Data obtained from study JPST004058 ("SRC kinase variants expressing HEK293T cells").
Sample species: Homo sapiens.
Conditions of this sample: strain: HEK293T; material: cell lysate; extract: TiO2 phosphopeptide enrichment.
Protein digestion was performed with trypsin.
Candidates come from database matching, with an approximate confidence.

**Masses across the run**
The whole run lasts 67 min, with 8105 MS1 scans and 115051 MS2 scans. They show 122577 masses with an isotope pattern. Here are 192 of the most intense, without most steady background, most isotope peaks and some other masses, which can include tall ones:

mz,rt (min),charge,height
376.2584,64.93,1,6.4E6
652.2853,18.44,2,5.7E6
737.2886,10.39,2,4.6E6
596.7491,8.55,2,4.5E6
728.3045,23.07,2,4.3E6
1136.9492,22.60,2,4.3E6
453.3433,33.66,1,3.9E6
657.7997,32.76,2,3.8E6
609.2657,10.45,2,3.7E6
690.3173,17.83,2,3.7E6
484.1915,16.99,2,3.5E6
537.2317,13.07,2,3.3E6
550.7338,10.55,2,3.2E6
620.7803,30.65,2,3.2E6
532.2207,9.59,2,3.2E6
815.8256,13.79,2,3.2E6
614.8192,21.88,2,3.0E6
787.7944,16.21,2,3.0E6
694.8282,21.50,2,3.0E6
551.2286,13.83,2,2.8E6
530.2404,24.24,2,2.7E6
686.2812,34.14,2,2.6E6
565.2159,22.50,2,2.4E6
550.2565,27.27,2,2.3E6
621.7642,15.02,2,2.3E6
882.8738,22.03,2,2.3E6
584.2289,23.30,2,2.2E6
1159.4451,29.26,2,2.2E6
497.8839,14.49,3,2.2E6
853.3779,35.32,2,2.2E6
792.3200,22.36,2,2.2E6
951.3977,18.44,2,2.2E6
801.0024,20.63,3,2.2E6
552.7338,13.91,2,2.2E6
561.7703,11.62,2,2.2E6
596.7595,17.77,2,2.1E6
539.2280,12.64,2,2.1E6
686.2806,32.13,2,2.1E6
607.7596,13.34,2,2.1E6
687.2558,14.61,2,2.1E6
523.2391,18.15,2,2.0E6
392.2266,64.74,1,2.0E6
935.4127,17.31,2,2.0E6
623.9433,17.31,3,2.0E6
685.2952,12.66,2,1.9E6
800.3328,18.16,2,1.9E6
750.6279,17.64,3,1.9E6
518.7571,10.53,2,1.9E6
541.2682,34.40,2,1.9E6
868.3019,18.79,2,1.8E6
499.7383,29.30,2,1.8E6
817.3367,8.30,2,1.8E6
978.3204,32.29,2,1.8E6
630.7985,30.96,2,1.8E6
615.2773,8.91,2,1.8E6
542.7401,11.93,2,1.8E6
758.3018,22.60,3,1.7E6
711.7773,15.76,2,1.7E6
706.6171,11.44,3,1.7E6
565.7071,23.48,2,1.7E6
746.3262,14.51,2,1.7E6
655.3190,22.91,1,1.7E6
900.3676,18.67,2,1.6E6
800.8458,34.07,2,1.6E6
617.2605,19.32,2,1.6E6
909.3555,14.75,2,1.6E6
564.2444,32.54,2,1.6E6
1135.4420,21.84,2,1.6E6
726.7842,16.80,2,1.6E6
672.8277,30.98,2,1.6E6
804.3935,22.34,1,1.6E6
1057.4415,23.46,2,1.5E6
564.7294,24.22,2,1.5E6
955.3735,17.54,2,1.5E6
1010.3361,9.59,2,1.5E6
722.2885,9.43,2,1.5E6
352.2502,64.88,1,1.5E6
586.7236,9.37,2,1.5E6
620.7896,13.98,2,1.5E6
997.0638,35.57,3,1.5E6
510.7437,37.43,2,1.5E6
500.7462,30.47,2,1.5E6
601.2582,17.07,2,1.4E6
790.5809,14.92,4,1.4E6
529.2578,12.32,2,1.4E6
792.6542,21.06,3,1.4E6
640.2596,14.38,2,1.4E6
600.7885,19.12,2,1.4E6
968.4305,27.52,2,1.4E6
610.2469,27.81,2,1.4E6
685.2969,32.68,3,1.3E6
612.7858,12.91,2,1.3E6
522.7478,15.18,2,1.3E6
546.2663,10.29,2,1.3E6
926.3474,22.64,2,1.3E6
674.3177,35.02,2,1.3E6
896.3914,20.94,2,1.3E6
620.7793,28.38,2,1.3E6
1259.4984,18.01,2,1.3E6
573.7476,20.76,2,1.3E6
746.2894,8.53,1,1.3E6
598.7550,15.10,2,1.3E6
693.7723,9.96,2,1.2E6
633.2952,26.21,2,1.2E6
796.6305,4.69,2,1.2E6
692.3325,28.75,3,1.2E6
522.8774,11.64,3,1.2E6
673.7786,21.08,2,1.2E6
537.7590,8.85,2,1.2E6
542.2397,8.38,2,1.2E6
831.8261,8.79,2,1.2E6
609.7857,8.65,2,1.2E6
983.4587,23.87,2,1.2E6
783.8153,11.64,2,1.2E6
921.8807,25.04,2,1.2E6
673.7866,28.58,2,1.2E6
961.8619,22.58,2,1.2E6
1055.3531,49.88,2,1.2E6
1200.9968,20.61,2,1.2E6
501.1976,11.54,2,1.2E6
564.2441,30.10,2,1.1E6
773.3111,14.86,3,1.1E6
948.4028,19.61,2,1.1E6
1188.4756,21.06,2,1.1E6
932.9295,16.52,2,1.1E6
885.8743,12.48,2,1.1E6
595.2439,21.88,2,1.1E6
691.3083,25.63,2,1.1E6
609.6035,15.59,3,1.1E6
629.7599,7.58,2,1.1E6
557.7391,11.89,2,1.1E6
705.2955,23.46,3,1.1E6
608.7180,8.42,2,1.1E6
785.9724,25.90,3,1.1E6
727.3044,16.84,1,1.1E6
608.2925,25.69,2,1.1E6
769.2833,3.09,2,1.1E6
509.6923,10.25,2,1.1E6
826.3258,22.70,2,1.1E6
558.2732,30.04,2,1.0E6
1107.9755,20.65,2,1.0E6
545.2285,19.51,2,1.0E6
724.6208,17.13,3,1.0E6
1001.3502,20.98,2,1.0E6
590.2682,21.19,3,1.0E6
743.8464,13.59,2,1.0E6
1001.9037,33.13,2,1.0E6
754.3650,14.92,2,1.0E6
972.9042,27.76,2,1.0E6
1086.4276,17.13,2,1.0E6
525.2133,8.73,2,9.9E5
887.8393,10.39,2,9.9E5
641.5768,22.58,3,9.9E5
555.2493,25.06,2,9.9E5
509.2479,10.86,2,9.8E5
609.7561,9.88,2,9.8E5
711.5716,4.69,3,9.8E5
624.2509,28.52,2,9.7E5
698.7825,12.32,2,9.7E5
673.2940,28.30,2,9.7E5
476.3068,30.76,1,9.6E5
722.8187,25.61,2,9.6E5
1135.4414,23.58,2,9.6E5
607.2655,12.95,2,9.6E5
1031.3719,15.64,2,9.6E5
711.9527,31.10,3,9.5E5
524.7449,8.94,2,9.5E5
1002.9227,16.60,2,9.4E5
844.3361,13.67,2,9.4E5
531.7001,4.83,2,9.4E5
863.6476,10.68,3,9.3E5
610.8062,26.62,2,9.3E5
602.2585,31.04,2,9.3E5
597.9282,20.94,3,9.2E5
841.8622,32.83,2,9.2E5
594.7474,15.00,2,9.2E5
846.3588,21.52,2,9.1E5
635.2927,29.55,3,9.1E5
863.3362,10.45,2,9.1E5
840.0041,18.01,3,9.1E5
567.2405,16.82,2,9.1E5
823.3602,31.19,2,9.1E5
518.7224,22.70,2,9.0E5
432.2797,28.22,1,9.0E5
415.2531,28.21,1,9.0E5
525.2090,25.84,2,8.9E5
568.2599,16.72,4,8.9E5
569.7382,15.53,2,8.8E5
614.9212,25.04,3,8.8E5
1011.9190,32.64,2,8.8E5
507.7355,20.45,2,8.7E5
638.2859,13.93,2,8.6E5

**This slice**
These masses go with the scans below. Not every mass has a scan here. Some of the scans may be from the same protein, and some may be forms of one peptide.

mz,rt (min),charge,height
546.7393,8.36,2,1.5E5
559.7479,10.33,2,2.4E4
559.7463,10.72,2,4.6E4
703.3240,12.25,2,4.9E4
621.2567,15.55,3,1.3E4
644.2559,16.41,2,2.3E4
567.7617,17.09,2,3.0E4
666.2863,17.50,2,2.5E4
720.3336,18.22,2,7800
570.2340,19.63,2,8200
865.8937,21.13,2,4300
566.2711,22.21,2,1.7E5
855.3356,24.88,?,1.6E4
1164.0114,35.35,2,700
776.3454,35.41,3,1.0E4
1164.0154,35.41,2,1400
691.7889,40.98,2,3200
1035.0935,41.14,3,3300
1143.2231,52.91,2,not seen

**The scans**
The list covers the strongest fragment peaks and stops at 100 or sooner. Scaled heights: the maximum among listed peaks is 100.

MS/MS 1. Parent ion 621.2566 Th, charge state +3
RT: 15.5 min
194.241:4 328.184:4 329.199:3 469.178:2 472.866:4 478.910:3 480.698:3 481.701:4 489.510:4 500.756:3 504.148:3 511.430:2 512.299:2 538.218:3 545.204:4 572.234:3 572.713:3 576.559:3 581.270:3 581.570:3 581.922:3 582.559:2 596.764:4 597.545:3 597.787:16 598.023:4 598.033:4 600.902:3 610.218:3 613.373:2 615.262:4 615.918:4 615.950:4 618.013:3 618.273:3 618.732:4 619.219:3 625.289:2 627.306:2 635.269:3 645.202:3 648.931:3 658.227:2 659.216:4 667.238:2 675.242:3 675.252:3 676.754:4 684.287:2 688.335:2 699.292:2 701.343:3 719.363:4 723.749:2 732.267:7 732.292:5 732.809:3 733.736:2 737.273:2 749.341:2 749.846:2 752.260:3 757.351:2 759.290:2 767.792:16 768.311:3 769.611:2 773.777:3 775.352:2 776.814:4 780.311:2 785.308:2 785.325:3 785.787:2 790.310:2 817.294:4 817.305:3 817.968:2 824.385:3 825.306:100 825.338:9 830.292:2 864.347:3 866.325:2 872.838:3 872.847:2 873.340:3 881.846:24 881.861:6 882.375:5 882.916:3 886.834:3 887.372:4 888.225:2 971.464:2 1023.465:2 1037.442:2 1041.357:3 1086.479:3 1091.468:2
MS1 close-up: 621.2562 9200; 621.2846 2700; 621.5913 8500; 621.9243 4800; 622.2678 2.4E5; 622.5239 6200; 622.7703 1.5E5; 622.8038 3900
Potential peptides:
1) VLDANNC(cam)DY(ph)EQRER [very high, 99%]
From: MAP/microtubule affinity-regulating kinase 3 (MARK3, P27448)
Explained peaks:
825.306  y(12)(2+)
881.846  y(13)(2+)
767.792  y(11)(2+)
732.267  y(10)(2+)
328.184  b(3)
615.262  precursor-H2O(3+)
873.340  y(13)-NH3(2+)
675.252  y(9)(2+)
480.698  y(6)(2+)
538.218  y(7)(2+)
872.838  y(13)-H2O(2+)
504.148  internal-NNC(cam)D
627.306  b(6)
759.290  y(11)-NH3(2+)
723.749  y(10)-NH3(2+)

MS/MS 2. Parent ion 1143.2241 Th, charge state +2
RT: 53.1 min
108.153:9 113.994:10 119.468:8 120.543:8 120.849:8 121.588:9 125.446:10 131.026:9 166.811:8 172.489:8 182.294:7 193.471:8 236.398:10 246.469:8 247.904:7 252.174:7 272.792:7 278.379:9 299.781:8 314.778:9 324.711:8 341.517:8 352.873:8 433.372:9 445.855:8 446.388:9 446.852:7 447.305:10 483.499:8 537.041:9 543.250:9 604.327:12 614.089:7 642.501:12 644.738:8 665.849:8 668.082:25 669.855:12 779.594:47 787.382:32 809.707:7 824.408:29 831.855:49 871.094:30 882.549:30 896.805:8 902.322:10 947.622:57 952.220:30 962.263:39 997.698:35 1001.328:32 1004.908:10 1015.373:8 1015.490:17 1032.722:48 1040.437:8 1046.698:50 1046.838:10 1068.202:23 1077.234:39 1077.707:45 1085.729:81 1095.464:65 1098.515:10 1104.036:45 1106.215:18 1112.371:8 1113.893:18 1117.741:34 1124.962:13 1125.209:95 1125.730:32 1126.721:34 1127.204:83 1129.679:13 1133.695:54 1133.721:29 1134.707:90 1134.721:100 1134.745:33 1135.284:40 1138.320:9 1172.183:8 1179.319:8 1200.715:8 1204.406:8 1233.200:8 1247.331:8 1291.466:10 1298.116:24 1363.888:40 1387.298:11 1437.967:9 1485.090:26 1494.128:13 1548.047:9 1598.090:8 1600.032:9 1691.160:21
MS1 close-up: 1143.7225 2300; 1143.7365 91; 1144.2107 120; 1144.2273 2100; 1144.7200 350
Potential peptides: unidentified

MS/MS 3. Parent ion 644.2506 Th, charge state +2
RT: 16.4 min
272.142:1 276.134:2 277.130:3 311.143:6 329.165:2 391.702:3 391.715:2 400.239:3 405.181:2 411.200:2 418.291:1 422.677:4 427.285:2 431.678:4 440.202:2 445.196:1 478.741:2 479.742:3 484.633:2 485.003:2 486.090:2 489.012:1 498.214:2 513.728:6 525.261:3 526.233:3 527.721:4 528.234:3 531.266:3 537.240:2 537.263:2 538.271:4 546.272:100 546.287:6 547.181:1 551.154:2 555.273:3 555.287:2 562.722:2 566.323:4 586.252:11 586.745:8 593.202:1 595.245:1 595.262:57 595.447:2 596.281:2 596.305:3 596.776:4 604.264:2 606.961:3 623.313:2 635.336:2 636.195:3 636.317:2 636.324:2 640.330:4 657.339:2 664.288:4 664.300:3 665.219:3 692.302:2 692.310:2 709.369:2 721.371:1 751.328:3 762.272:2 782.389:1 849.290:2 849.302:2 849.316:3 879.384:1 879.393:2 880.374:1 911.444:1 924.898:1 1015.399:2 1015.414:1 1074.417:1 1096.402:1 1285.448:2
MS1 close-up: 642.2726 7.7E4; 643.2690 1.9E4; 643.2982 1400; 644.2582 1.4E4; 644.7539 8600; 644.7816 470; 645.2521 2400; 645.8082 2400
Potential peptides:
1) YFQSPS(ph)RS(ph)R [very high, 99%]
From: Serine/arginine-rich splicing factor 7 (SRSF7, Q16629)
Explained peaks:
595.262  precursor-H3PO4(2+)
513.728  y(8)-H3PO4(2+)
311.143  b(2)
664.288  y(5)-H3PO4
400.239  y(3)-H3PO4
751.328  y(6)-H3PO4
526.233  b(4)
665.219  y(4)
562.722  y(8)(2+)
440.202  y(7)-H3PO4(2+)
1015.399  b(8)-H3PO4
411.200  a(3)
692.302  b(6)-H3PO4
762.272  y(5)
498.214  y(3)
849.302  y(6)
879.384  y(7)-H3PO4

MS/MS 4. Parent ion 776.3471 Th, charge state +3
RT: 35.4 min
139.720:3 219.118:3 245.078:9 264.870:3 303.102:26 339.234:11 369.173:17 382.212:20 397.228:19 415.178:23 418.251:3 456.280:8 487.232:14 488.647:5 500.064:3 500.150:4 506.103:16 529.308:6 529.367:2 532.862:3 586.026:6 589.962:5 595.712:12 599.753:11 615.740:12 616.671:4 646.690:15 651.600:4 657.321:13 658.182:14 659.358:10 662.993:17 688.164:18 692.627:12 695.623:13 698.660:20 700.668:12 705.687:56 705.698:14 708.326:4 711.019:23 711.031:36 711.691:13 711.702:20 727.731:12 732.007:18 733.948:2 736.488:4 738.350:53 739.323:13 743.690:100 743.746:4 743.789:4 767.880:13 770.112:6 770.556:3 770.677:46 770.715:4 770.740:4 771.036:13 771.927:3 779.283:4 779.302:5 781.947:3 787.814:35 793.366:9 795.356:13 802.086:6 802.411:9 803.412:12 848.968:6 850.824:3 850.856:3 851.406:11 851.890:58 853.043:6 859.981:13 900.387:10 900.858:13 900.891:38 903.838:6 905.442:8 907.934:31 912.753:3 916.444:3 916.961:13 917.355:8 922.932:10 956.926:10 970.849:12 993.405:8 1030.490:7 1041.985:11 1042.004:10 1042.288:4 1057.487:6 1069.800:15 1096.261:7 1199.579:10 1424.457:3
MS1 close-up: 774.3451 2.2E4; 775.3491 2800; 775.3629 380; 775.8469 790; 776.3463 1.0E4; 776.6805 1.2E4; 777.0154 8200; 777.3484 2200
Potential peptides:
1) EDGLLPKPLS(ph)S(ph)GGEEEEKPR [high, 90%]
From: Cell cycle and apoptosis regulator protein 2 (CCAR2, Q8N163)
Explained peaks:
743.690  precursor-H3PO4(3+)
770.677  precursor-NH3(3+)
787.814  y(13)(2+)
907.934  y(16)-H3PO4(2+)
415.178  b(4)
487.232  y(8)(2+)
657.321  b(13)-H3PO4(2+)
1041.985  y(18)(2+)
851.406  y(15)-H3PO4(2+)
956.926  y(16)(2+)
900.387  y(15)(2+)
1199.579  b(11)-H3PO4
245.078  b(2)
1030.490  y(9)
529.308  y(4)
779.302  y(13)-NH3(2+)
916.444  y(7)

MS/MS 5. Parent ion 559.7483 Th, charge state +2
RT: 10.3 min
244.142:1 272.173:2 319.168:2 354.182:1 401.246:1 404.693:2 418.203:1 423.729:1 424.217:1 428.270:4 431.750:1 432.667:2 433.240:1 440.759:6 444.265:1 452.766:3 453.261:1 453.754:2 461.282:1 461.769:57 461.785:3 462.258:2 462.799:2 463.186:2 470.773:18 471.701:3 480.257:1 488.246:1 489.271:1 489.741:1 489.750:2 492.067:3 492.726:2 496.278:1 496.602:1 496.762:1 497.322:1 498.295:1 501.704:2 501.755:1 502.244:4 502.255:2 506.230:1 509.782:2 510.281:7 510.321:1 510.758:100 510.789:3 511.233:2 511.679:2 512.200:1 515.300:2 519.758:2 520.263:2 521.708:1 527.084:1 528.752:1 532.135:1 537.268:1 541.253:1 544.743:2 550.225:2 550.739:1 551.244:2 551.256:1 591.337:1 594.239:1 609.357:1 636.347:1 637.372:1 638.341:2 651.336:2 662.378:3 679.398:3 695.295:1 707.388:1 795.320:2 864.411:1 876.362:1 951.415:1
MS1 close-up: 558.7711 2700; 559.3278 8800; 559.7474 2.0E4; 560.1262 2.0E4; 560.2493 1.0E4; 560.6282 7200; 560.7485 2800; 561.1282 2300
Potential peptides:
1) S(ph)RS(ph)ISRPR [low, 45%]
2) S(ph)RSIS(ph)RPR [very low, 25%]
3) SRS(ph)IS(ph)RPR [very low, 10%]
4) anything else [very low, 20%]
From: Serine/arginine-rich splicing factor 7 (SRSF7, Q16629), if the peptide is right
Explained peaks under the best match:
510.758  precursor-H3PO4(2+)
428.270  y(3)
272.173  y(2)
515.300  y(4)
551.244  precursor-NH3(2+)
550.739  precursor-H2O(2+)

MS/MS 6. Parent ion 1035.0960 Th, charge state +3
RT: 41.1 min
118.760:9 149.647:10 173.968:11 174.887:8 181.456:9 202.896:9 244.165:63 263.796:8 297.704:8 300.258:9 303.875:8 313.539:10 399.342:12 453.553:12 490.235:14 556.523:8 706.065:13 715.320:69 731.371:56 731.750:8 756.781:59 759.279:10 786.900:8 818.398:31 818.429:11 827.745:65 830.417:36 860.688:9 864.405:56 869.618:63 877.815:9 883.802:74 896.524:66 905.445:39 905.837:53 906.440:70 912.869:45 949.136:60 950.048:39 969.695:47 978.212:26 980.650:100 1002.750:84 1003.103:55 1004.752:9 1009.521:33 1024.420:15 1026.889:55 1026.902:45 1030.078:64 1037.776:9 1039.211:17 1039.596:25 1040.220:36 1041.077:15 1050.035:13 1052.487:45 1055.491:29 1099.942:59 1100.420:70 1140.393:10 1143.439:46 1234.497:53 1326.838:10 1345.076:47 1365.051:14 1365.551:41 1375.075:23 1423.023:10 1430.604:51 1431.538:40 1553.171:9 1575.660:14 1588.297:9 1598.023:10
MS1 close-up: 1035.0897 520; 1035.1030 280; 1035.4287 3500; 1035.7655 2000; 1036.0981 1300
Potential peptides:
1) LEDS(ph)EVRS(ph)VASNQSEMEFSSLQDMPK [very low, 25%]
2) LEDS(ph)EVRSVAS(ph)NQSEMEFSSLQDMPK [very low, 20%]
3) LEDSEVRS(ph)VAS(ph)NQSEMEFSSLQDMPK [very low, 15%]
4) LEDSEVRS(ph)VASNQS(ph)EMEFSSLQDMPK [very low, 10%]
5) anything else [very low, 30%]
From: Cell cycle and apoptosis regulator protein 2 (CCAR2, Q8N163), if the peptide is right
Explained peaks under the best match:
244.165  y(2)
1099.942  b(18)(2+)
731.371  y(6)
1234.497  b(21)-H2O(2+)
1143.439  b(19)(2+)
1052.487  y(9)
912.869  b(16)-H3PO4(2+)
1365.551  b(23)(2+) 13C
905.445  y(8)
818.398  y(7)
490.235  y(4)
1365.051  b(23)(2+)

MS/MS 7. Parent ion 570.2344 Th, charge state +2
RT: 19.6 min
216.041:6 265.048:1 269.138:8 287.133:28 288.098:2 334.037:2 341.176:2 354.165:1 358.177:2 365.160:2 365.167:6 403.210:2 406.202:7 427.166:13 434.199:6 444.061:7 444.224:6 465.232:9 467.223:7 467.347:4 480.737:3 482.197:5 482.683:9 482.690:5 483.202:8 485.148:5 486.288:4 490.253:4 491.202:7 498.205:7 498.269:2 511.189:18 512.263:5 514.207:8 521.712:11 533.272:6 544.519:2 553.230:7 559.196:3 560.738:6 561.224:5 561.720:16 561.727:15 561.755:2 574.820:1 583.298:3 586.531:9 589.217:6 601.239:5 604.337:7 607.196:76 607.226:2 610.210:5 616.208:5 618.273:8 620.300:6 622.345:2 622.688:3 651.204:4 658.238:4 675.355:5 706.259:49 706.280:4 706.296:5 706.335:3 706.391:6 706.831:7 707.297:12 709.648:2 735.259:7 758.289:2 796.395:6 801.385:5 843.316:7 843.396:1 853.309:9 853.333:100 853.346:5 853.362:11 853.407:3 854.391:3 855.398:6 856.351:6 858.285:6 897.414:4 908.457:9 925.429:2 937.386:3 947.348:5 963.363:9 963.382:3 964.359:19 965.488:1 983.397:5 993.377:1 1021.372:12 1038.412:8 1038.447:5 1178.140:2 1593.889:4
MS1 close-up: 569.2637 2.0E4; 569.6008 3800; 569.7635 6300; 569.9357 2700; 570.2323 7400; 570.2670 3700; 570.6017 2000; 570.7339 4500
Potential peptides:
1) TGQFVY(ph)C(cam)GK [very high, 99%]
From: Large ribosomal subunit protein uL2 (RPL8, P62917)
Explained peaks:
853.333  y(6)
607.196  y(4)
706.259  y(5)
287.133  b(3)
964.359  y(7)-NH3
511.189  y(8)-NH3(2+)
561.720  precursor-NH3(2+)
427.166  y(6)(2+)
1021.372  y(8)-NH3
482.683  y(7)-NH3(2+)
1038.412  y(8)
491.202  y(7)(2+)
434.199  b(4)
216.041  imm(Y(ph))
533.272  b(5)
561.224  precursor-H2O(2+)
758.289  b(6)-H2O

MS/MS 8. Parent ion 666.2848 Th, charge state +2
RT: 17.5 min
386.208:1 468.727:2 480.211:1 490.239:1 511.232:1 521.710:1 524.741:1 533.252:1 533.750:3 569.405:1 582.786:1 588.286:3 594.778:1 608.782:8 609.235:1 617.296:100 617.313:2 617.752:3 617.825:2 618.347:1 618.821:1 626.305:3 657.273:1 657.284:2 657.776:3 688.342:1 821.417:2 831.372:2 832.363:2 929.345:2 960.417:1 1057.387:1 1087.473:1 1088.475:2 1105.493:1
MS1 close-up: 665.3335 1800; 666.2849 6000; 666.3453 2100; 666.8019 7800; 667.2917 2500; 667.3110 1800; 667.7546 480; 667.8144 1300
Potential peptides:
1) S(ph)VEDRFDQQK [very high, 99%]
From: Desmoplakin (DSP, P15924)
Explained peaks:
617.296  precursor-H3PO4(2+)
657.776  precursor-NH3(2+)
831.372  b(7)-H3PO4
468.727  y(7)(2+)
929.345  b(7)
821.417  y(6)
657.284  precursor-H2O(2+)
386.208  y(3)-NH3
582.786  y(9)(2+)
1087.473  b(9)-H3PO4
480.211  b(8)-H3PO4(2+)
1057.387  b(8)
533.252  y(8)(2+)
524.741  y(8)-NH3(2+)

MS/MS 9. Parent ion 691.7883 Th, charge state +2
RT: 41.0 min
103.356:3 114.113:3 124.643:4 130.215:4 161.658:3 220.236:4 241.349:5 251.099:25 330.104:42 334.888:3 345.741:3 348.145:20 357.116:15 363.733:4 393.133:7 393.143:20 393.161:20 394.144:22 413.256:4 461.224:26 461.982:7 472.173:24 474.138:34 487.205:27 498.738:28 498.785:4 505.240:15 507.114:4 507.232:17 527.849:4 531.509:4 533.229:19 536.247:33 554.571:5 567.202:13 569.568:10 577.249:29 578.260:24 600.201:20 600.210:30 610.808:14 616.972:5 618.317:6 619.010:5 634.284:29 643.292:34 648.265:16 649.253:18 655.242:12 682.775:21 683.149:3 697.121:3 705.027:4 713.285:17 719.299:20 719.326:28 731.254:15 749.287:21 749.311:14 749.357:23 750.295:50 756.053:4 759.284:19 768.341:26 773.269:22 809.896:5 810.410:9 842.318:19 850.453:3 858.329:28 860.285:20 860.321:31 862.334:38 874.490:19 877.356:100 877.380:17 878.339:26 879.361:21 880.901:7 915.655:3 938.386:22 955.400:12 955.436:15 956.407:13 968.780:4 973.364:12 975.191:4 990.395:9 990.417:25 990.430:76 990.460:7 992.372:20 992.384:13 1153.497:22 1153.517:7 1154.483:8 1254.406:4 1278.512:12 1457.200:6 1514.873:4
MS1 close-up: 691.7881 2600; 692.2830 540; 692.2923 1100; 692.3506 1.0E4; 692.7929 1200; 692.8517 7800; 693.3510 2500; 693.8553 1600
Potential peptides:
1) NDYLQY(ph)LDMK [very high, 99%]
From: Little elongation complex subunit 2 (ICE2, Q659A1)
Explained peaks:
877.356  y(6)
990.430  y(7)
860.321  y(6)-NH3
577.249  y(8)(2+)
634.284  b(5)
487.205  y(7)-NH3(2+)
1153.497  y(8)
749.287  y(5)
682.775  precursor-H2O(2+)
860.285  b(6)-NH3
600.201  internal-QY(ph)LD
393.143  b(3)
973.364  b(7)-NH3
990.395  b(7)

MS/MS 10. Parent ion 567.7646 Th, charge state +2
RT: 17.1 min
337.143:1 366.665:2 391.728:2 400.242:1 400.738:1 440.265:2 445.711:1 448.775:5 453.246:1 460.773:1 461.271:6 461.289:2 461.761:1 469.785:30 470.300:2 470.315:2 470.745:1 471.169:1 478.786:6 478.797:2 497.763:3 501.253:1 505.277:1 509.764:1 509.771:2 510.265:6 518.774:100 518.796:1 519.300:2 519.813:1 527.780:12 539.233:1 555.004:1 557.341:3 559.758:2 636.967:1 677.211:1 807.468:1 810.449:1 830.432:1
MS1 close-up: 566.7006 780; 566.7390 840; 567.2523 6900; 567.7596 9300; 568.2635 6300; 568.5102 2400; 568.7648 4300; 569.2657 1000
Potential peptides:
1) RS(ph)RSIS(ph)LR [low, 40%]
2) RSRS(ph)IS(ph)LR [very low, 25%]
3) RS(ph)RS(ph)ISLR [very low, 25%]
From: Serine/arginine-rich splicing factor 7 (SRSF7, Q16629)
Explained peaks under the best match:
518.774  precursor-H3PO4(2+)
557.341  y(5)-H3PO4
470.315  y(4)-H3PO4

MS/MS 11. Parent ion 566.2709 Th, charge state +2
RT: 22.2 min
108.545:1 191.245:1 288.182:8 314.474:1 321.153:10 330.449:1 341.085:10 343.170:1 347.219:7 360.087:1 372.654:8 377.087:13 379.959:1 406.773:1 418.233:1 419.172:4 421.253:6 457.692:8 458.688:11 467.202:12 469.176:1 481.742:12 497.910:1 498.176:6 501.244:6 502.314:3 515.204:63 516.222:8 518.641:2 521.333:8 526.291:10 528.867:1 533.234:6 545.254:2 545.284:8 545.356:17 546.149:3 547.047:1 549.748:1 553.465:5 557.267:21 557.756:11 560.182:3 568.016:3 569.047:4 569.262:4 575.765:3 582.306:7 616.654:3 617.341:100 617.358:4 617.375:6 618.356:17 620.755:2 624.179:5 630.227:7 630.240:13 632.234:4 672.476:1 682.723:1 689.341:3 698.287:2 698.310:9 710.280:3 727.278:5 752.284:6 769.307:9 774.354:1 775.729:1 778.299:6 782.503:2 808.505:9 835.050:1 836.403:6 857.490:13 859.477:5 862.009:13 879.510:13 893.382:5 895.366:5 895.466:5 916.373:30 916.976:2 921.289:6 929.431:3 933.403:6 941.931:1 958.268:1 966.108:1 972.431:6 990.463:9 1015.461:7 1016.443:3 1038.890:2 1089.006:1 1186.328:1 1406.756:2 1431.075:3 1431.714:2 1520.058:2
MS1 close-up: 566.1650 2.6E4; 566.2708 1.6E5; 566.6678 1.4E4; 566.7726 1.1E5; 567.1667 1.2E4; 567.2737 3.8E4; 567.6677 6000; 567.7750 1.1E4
Potential peptides:
1) VVFRDPY(ph)R [high, 85%]
2) anything else [very low, 15%]
From: Large ribosomal subunit protein uL2 (RPL8, P62917)
Explained peaks:
617.341  b(5)
515.204  y(3)
916.373  y(6)-NH3
557.267  precursor-H2O(2+)
467.202  y(6)(2+)
458.688  y(6)-NH3(2+)
557.756  precursor-NH3(2+)
769.307  y(5)-NH3
630.227  y(4)
498.176  y(3)-NH3
933.403  y(6)
502.314  b(4)

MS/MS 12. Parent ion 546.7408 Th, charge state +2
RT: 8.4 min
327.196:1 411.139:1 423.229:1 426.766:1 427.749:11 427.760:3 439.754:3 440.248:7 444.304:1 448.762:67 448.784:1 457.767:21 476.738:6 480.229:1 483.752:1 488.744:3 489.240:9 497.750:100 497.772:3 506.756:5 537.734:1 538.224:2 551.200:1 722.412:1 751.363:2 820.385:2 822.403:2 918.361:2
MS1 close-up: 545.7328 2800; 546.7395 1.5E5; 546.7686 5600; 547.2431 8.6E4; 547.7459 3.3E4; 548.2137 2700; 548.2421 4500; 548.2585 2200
Potential peptides:
1) SRS(ph)AS(ph)LRR [low, 55%]
2) S(ph)RSAS(ph)LRR [low, 40%]
From: Serine/arginine-rich splicing factor 7 (SRSF7, Q16629)
Explained peaks under the best match:
497.750  precursor-H3PO4(2+)
538.224  precursor-NH3(2+)
820.385  b(7)-H3PO4
751.363  y(6)-H3PO4
918.361  b(7)
444.304  y(3)
537.734  precursor-H2O(2+)
411.139  b(3)
551.200  b(5)-H3PO4

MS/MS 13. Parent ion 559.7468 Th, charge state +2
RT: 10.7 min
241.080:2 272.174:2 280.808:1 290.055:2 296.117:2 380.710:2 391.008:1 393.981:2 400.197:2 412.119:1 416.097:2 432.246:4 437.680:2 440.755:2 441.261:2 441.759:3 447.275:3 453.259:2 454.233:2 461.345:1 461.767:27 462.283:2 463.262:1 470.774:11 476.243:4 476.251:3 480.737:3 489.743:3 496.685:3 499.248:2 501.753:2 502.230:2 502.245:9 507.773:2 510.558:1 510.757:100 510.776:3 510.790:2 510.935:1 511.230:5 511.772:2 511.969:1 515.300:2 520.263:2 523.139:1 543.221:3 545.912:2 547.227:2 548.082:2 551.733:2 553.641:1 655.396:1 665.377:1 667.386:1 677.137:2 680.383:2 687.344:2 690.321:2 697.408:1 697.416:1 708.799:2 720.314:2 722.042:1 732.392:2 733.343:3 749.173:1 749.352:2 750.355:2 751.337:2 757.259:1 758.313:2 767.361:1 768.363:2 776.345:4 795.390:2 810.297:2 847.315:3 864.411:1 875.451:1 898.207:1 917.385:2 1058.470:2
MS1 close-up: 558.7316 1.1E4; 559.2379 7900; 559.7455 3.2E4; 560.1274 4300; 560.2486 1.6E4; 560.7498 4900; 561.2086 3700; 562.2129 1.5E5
Potential peptides:
1) S(ph)RS(ph)ISRPR [low, 50%]
2) S(ph)RSIS(ph)RPR [low, 45%]
From: Serine/arginine-rich splicing factor 7 (SRSF7, Q16629)
Explained peaks under the best match:
510.757  precursor-H3PO4(2+)
476.251  y(7)(2+)
847.315  b(6)
296.117  a(2)
795.390  y(6)
749.352  b(6)-H3PO4
272.174  y(2)
515.300  y(4)
697.408  y(6)-H3PO4

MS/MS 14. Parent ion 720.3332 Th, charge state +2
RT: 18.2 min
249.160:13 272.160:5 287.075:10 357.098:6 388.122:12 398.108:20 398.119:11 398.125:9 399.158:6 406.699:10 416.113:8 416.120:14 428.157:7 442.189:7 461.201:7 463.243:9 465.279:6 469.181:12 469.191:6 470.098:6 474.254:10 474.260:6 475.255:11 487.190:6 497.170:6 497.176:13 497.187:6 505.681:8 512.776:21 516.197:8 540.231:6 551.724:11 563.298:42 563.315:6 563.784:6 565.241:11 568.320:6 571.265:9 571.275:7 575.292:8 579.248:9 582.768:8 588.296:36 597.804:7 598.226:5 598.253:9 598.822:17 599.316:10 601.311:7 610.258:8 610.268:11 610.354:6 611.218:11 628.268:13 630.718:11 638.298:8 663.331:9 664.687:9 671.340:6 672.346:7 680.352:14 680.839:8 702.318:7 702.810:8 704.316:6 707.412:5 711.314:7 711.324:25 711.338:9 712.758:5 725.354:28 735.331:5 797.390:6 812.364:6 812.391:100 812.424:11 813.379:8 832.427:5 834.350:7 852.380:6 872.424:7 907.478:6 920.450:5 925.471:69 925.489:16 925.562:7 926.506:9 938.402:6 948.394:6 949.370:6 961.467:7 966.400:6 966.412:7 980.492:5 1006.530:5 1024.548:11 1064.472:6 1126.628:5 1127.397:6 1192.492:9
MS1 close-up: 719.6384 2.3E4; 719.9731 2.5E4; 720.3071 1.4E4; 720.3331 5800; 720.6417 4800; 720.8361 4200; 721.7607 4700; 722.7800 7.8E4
Potential peptides:
1) Y(ph)ATVISHNPETK [very high, 99%]
From: Large ribosomal subunit protein uL2 (RPL8, P62917)
Explained peaks:
812.391  y(7)
925.471  y(8)
563.298  y(10)(2+)
588.296  y(5)
725.354  y(6)
711.324  precursor-H2O(2+)
512.776  y(9)(2+)
398.108  b(3)-H2O
598.822  y(11)(2+)
416.120  b(3)
628.268  b(5)
497.176  b(4)-H2O
388.122  a(3)
1024.548  y(9)
610.268  b(5)-H2O
406.699  y(7)(2+)
474.254  y(4)
287.075  a(2)
463.243  y(8)(2+)
1192.492  b(10)
834.350  b(7)-H2O
571.275  y(5)-NH3
966.412  b(8)
907.478  y(8)-H2O
852.380  b(7)
949.370  b(8)-NH3
671.340  precursor-H3PO4(2+)
948.394  b(8)-H2O
272.160  internal-ATV
1006.530  y(9)-H2O

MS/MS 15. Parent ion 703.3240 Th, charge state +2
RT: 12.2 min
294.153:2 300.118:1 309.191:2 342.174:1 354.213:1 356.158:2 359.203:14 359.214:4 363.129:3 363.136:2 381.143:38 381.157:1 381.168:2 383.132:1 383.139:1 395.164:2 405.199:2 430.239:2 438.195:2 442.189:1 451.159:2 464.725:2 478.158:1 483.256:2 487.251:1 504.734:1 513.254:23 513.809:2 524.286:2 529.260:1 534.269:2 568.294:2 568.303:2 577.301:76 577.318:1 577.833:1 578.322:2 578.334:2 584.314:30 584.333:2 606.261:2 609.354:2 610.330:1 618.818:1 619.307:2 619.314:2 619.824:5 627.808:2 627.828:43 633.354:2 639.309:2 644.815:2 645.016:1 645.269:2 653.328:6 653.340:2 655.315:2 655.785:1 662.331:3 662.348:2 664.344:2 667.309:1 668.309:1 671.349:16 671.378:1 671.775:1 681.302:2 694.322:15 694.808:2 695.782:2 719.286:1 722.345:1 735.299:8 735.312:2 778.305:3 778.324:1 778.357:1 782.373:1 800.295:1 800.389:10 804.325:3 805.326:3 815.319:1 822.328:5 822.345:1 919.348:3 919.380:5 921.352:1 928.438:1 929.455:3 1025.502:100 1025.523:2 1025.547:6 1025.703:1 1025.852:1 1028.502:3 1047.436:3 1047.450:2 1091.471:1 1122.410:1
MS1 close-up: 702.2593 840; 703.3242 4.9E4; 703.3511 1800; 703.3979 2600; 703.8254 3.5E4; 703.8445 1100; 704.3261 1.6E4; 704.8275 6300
Potential peptides:
1) LGPPDVY(ph)PQDPK [high, 85%]
2) anything else [very low, 15%]
From: Mediator of RNA polymerase II transcription subunit 12 (MED12, Q93074) (or a close relative)
Explained peaks:
584.314  y(5)
694.322  precursor-H2O(2+)
919.380  b(8)
804.325  b(7)-H2O
1047.450  b(9)
694.808  precursor-NH3(2+)
822.345  b(7)
487.251  y(4)

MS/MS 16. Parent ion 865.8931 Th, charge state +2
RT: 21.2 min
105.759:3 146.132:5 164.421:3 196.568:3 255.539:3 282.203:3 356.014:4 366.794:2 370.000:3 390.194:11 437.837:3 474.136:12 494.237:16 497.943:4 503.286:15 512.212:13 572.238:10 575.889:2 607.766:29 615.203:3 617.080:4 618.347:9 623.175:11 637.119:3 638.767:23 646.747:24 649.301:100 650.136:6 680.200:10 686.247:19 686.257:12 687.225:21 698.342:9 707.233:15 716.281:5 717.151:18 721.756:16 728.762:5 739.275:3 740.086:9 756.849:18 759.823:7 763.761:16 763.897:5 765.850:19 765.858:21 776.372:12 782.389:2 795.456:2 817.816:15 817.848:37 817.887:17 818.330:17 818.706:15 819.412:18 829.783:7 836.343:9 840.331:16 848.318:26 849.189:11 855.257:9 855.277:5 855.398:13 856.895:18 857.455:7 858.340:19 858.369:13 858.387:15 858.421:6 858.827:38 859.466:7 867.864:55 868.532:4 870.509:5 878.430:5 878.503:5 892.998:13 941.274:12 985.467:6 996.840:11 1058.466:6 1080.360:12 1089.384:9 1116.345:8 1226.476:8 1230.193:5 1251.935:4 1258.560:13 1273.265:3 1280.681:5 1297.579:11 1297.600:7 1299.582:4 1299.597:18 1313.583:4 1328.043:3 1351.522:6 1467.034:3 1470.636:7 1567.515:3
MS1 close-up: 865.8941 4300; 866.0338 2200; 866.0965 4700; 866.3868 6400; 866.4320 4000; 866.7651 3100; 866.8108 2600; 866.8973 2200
Potential peptides:
1) AEQQDSGRLY(ph)LENK [high, 90%]
From: Cell cycle and apoptosis regulator protein 2 (CCAR2, Q8N163)
Explained peaks:
765.850  y(12)(2+)
856.895  precursor-H2O(2+)
756.849  y(12)-H2O(2+)
503.286  y(4)
390.194  y(3)
572.238  b(5)
1470.636  b(12)
985.467  b(9)
716.281  b(7)

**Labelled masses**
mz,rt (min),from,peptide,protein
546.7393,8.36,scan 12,SRS(ph)AS(ph)LRR (site uncertain),SRSF7
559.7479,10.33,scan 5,S(ph)RS(ph)ISRPR (only a guess),"SRSF7, if the peptide is right"
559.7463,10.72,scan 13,S(ph)RS(ph)ISRPR (site uncertain),SRSF7
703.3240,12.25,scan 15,LGPPDVY(ph)PQDPK,MED12 (or a close relative)
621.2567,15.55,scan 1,VLDANNC(cam)DY(ph)EQRER,MARK3
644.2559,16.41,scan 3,YFQSPS(ph)RS(ph)R,SRSF7
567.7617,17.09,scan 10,RS(ph)RSIS(ph)LR (site uncertain),SRSF7
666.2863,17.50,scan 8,S(ph)VEDRFDQQK,DSP
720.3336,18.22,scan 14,Y(ph)ATVISHNPETK,RPL8
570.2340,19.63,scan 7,TGQFVY(ph)C(cam)GK,RPL8
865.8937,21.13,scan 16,AEQQDSGRLY(ph)LENK,CCAR2
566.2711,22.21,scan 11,VVFRDPY(ph)R,RPL8
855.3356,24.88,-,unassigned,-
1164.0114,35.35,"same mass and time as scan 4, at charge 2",EDGLLPKPLS(ph)S(ph)GGEEEEKPR,CCAR2
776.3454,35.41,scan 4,EDGLLPKPLS(ph)S(ph)GGEEEEKPR,CCAR2
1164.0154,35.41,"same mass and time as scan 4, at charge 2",EDGLLPKPLS(ph)S(ph)GGEEEEKPR,CCAR2
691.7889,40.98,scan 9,NDYLQY(ph)LDMK,ICE2
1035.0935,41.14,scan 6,LEDS(ph)EVRS(ph)VASNQSEMEFSSLQDMPK (only a guess),"CCAR2, if the peptide is right"
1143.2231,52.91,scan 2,unassigned,-

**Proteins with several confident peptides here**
- Scans 3, 10, 12 and 13: 4 peptides of Serine/arginine-rich splicing factor 7 (SRSF7, Q16629). These scans cover residues 162-169, 171-178, 189-197 and 200-207 of its 238 residues. Scan 5 may belong here too.
- Scans 4 and 16: 2 peptides of Cell cycle and apoptosis regulator protein 2 (CCAR2, Q8N163). These scans cover residues 617-636 and 819-832 of its 923 residues. Scan 6 may belong here too.
- Scans 7, 11 and 14: 3 peptides of Large ribosomal subunit protein uL2 (RPL8, P62917). These scans cover residues 61-68, 84-92 and 133-144 of its 257 residues.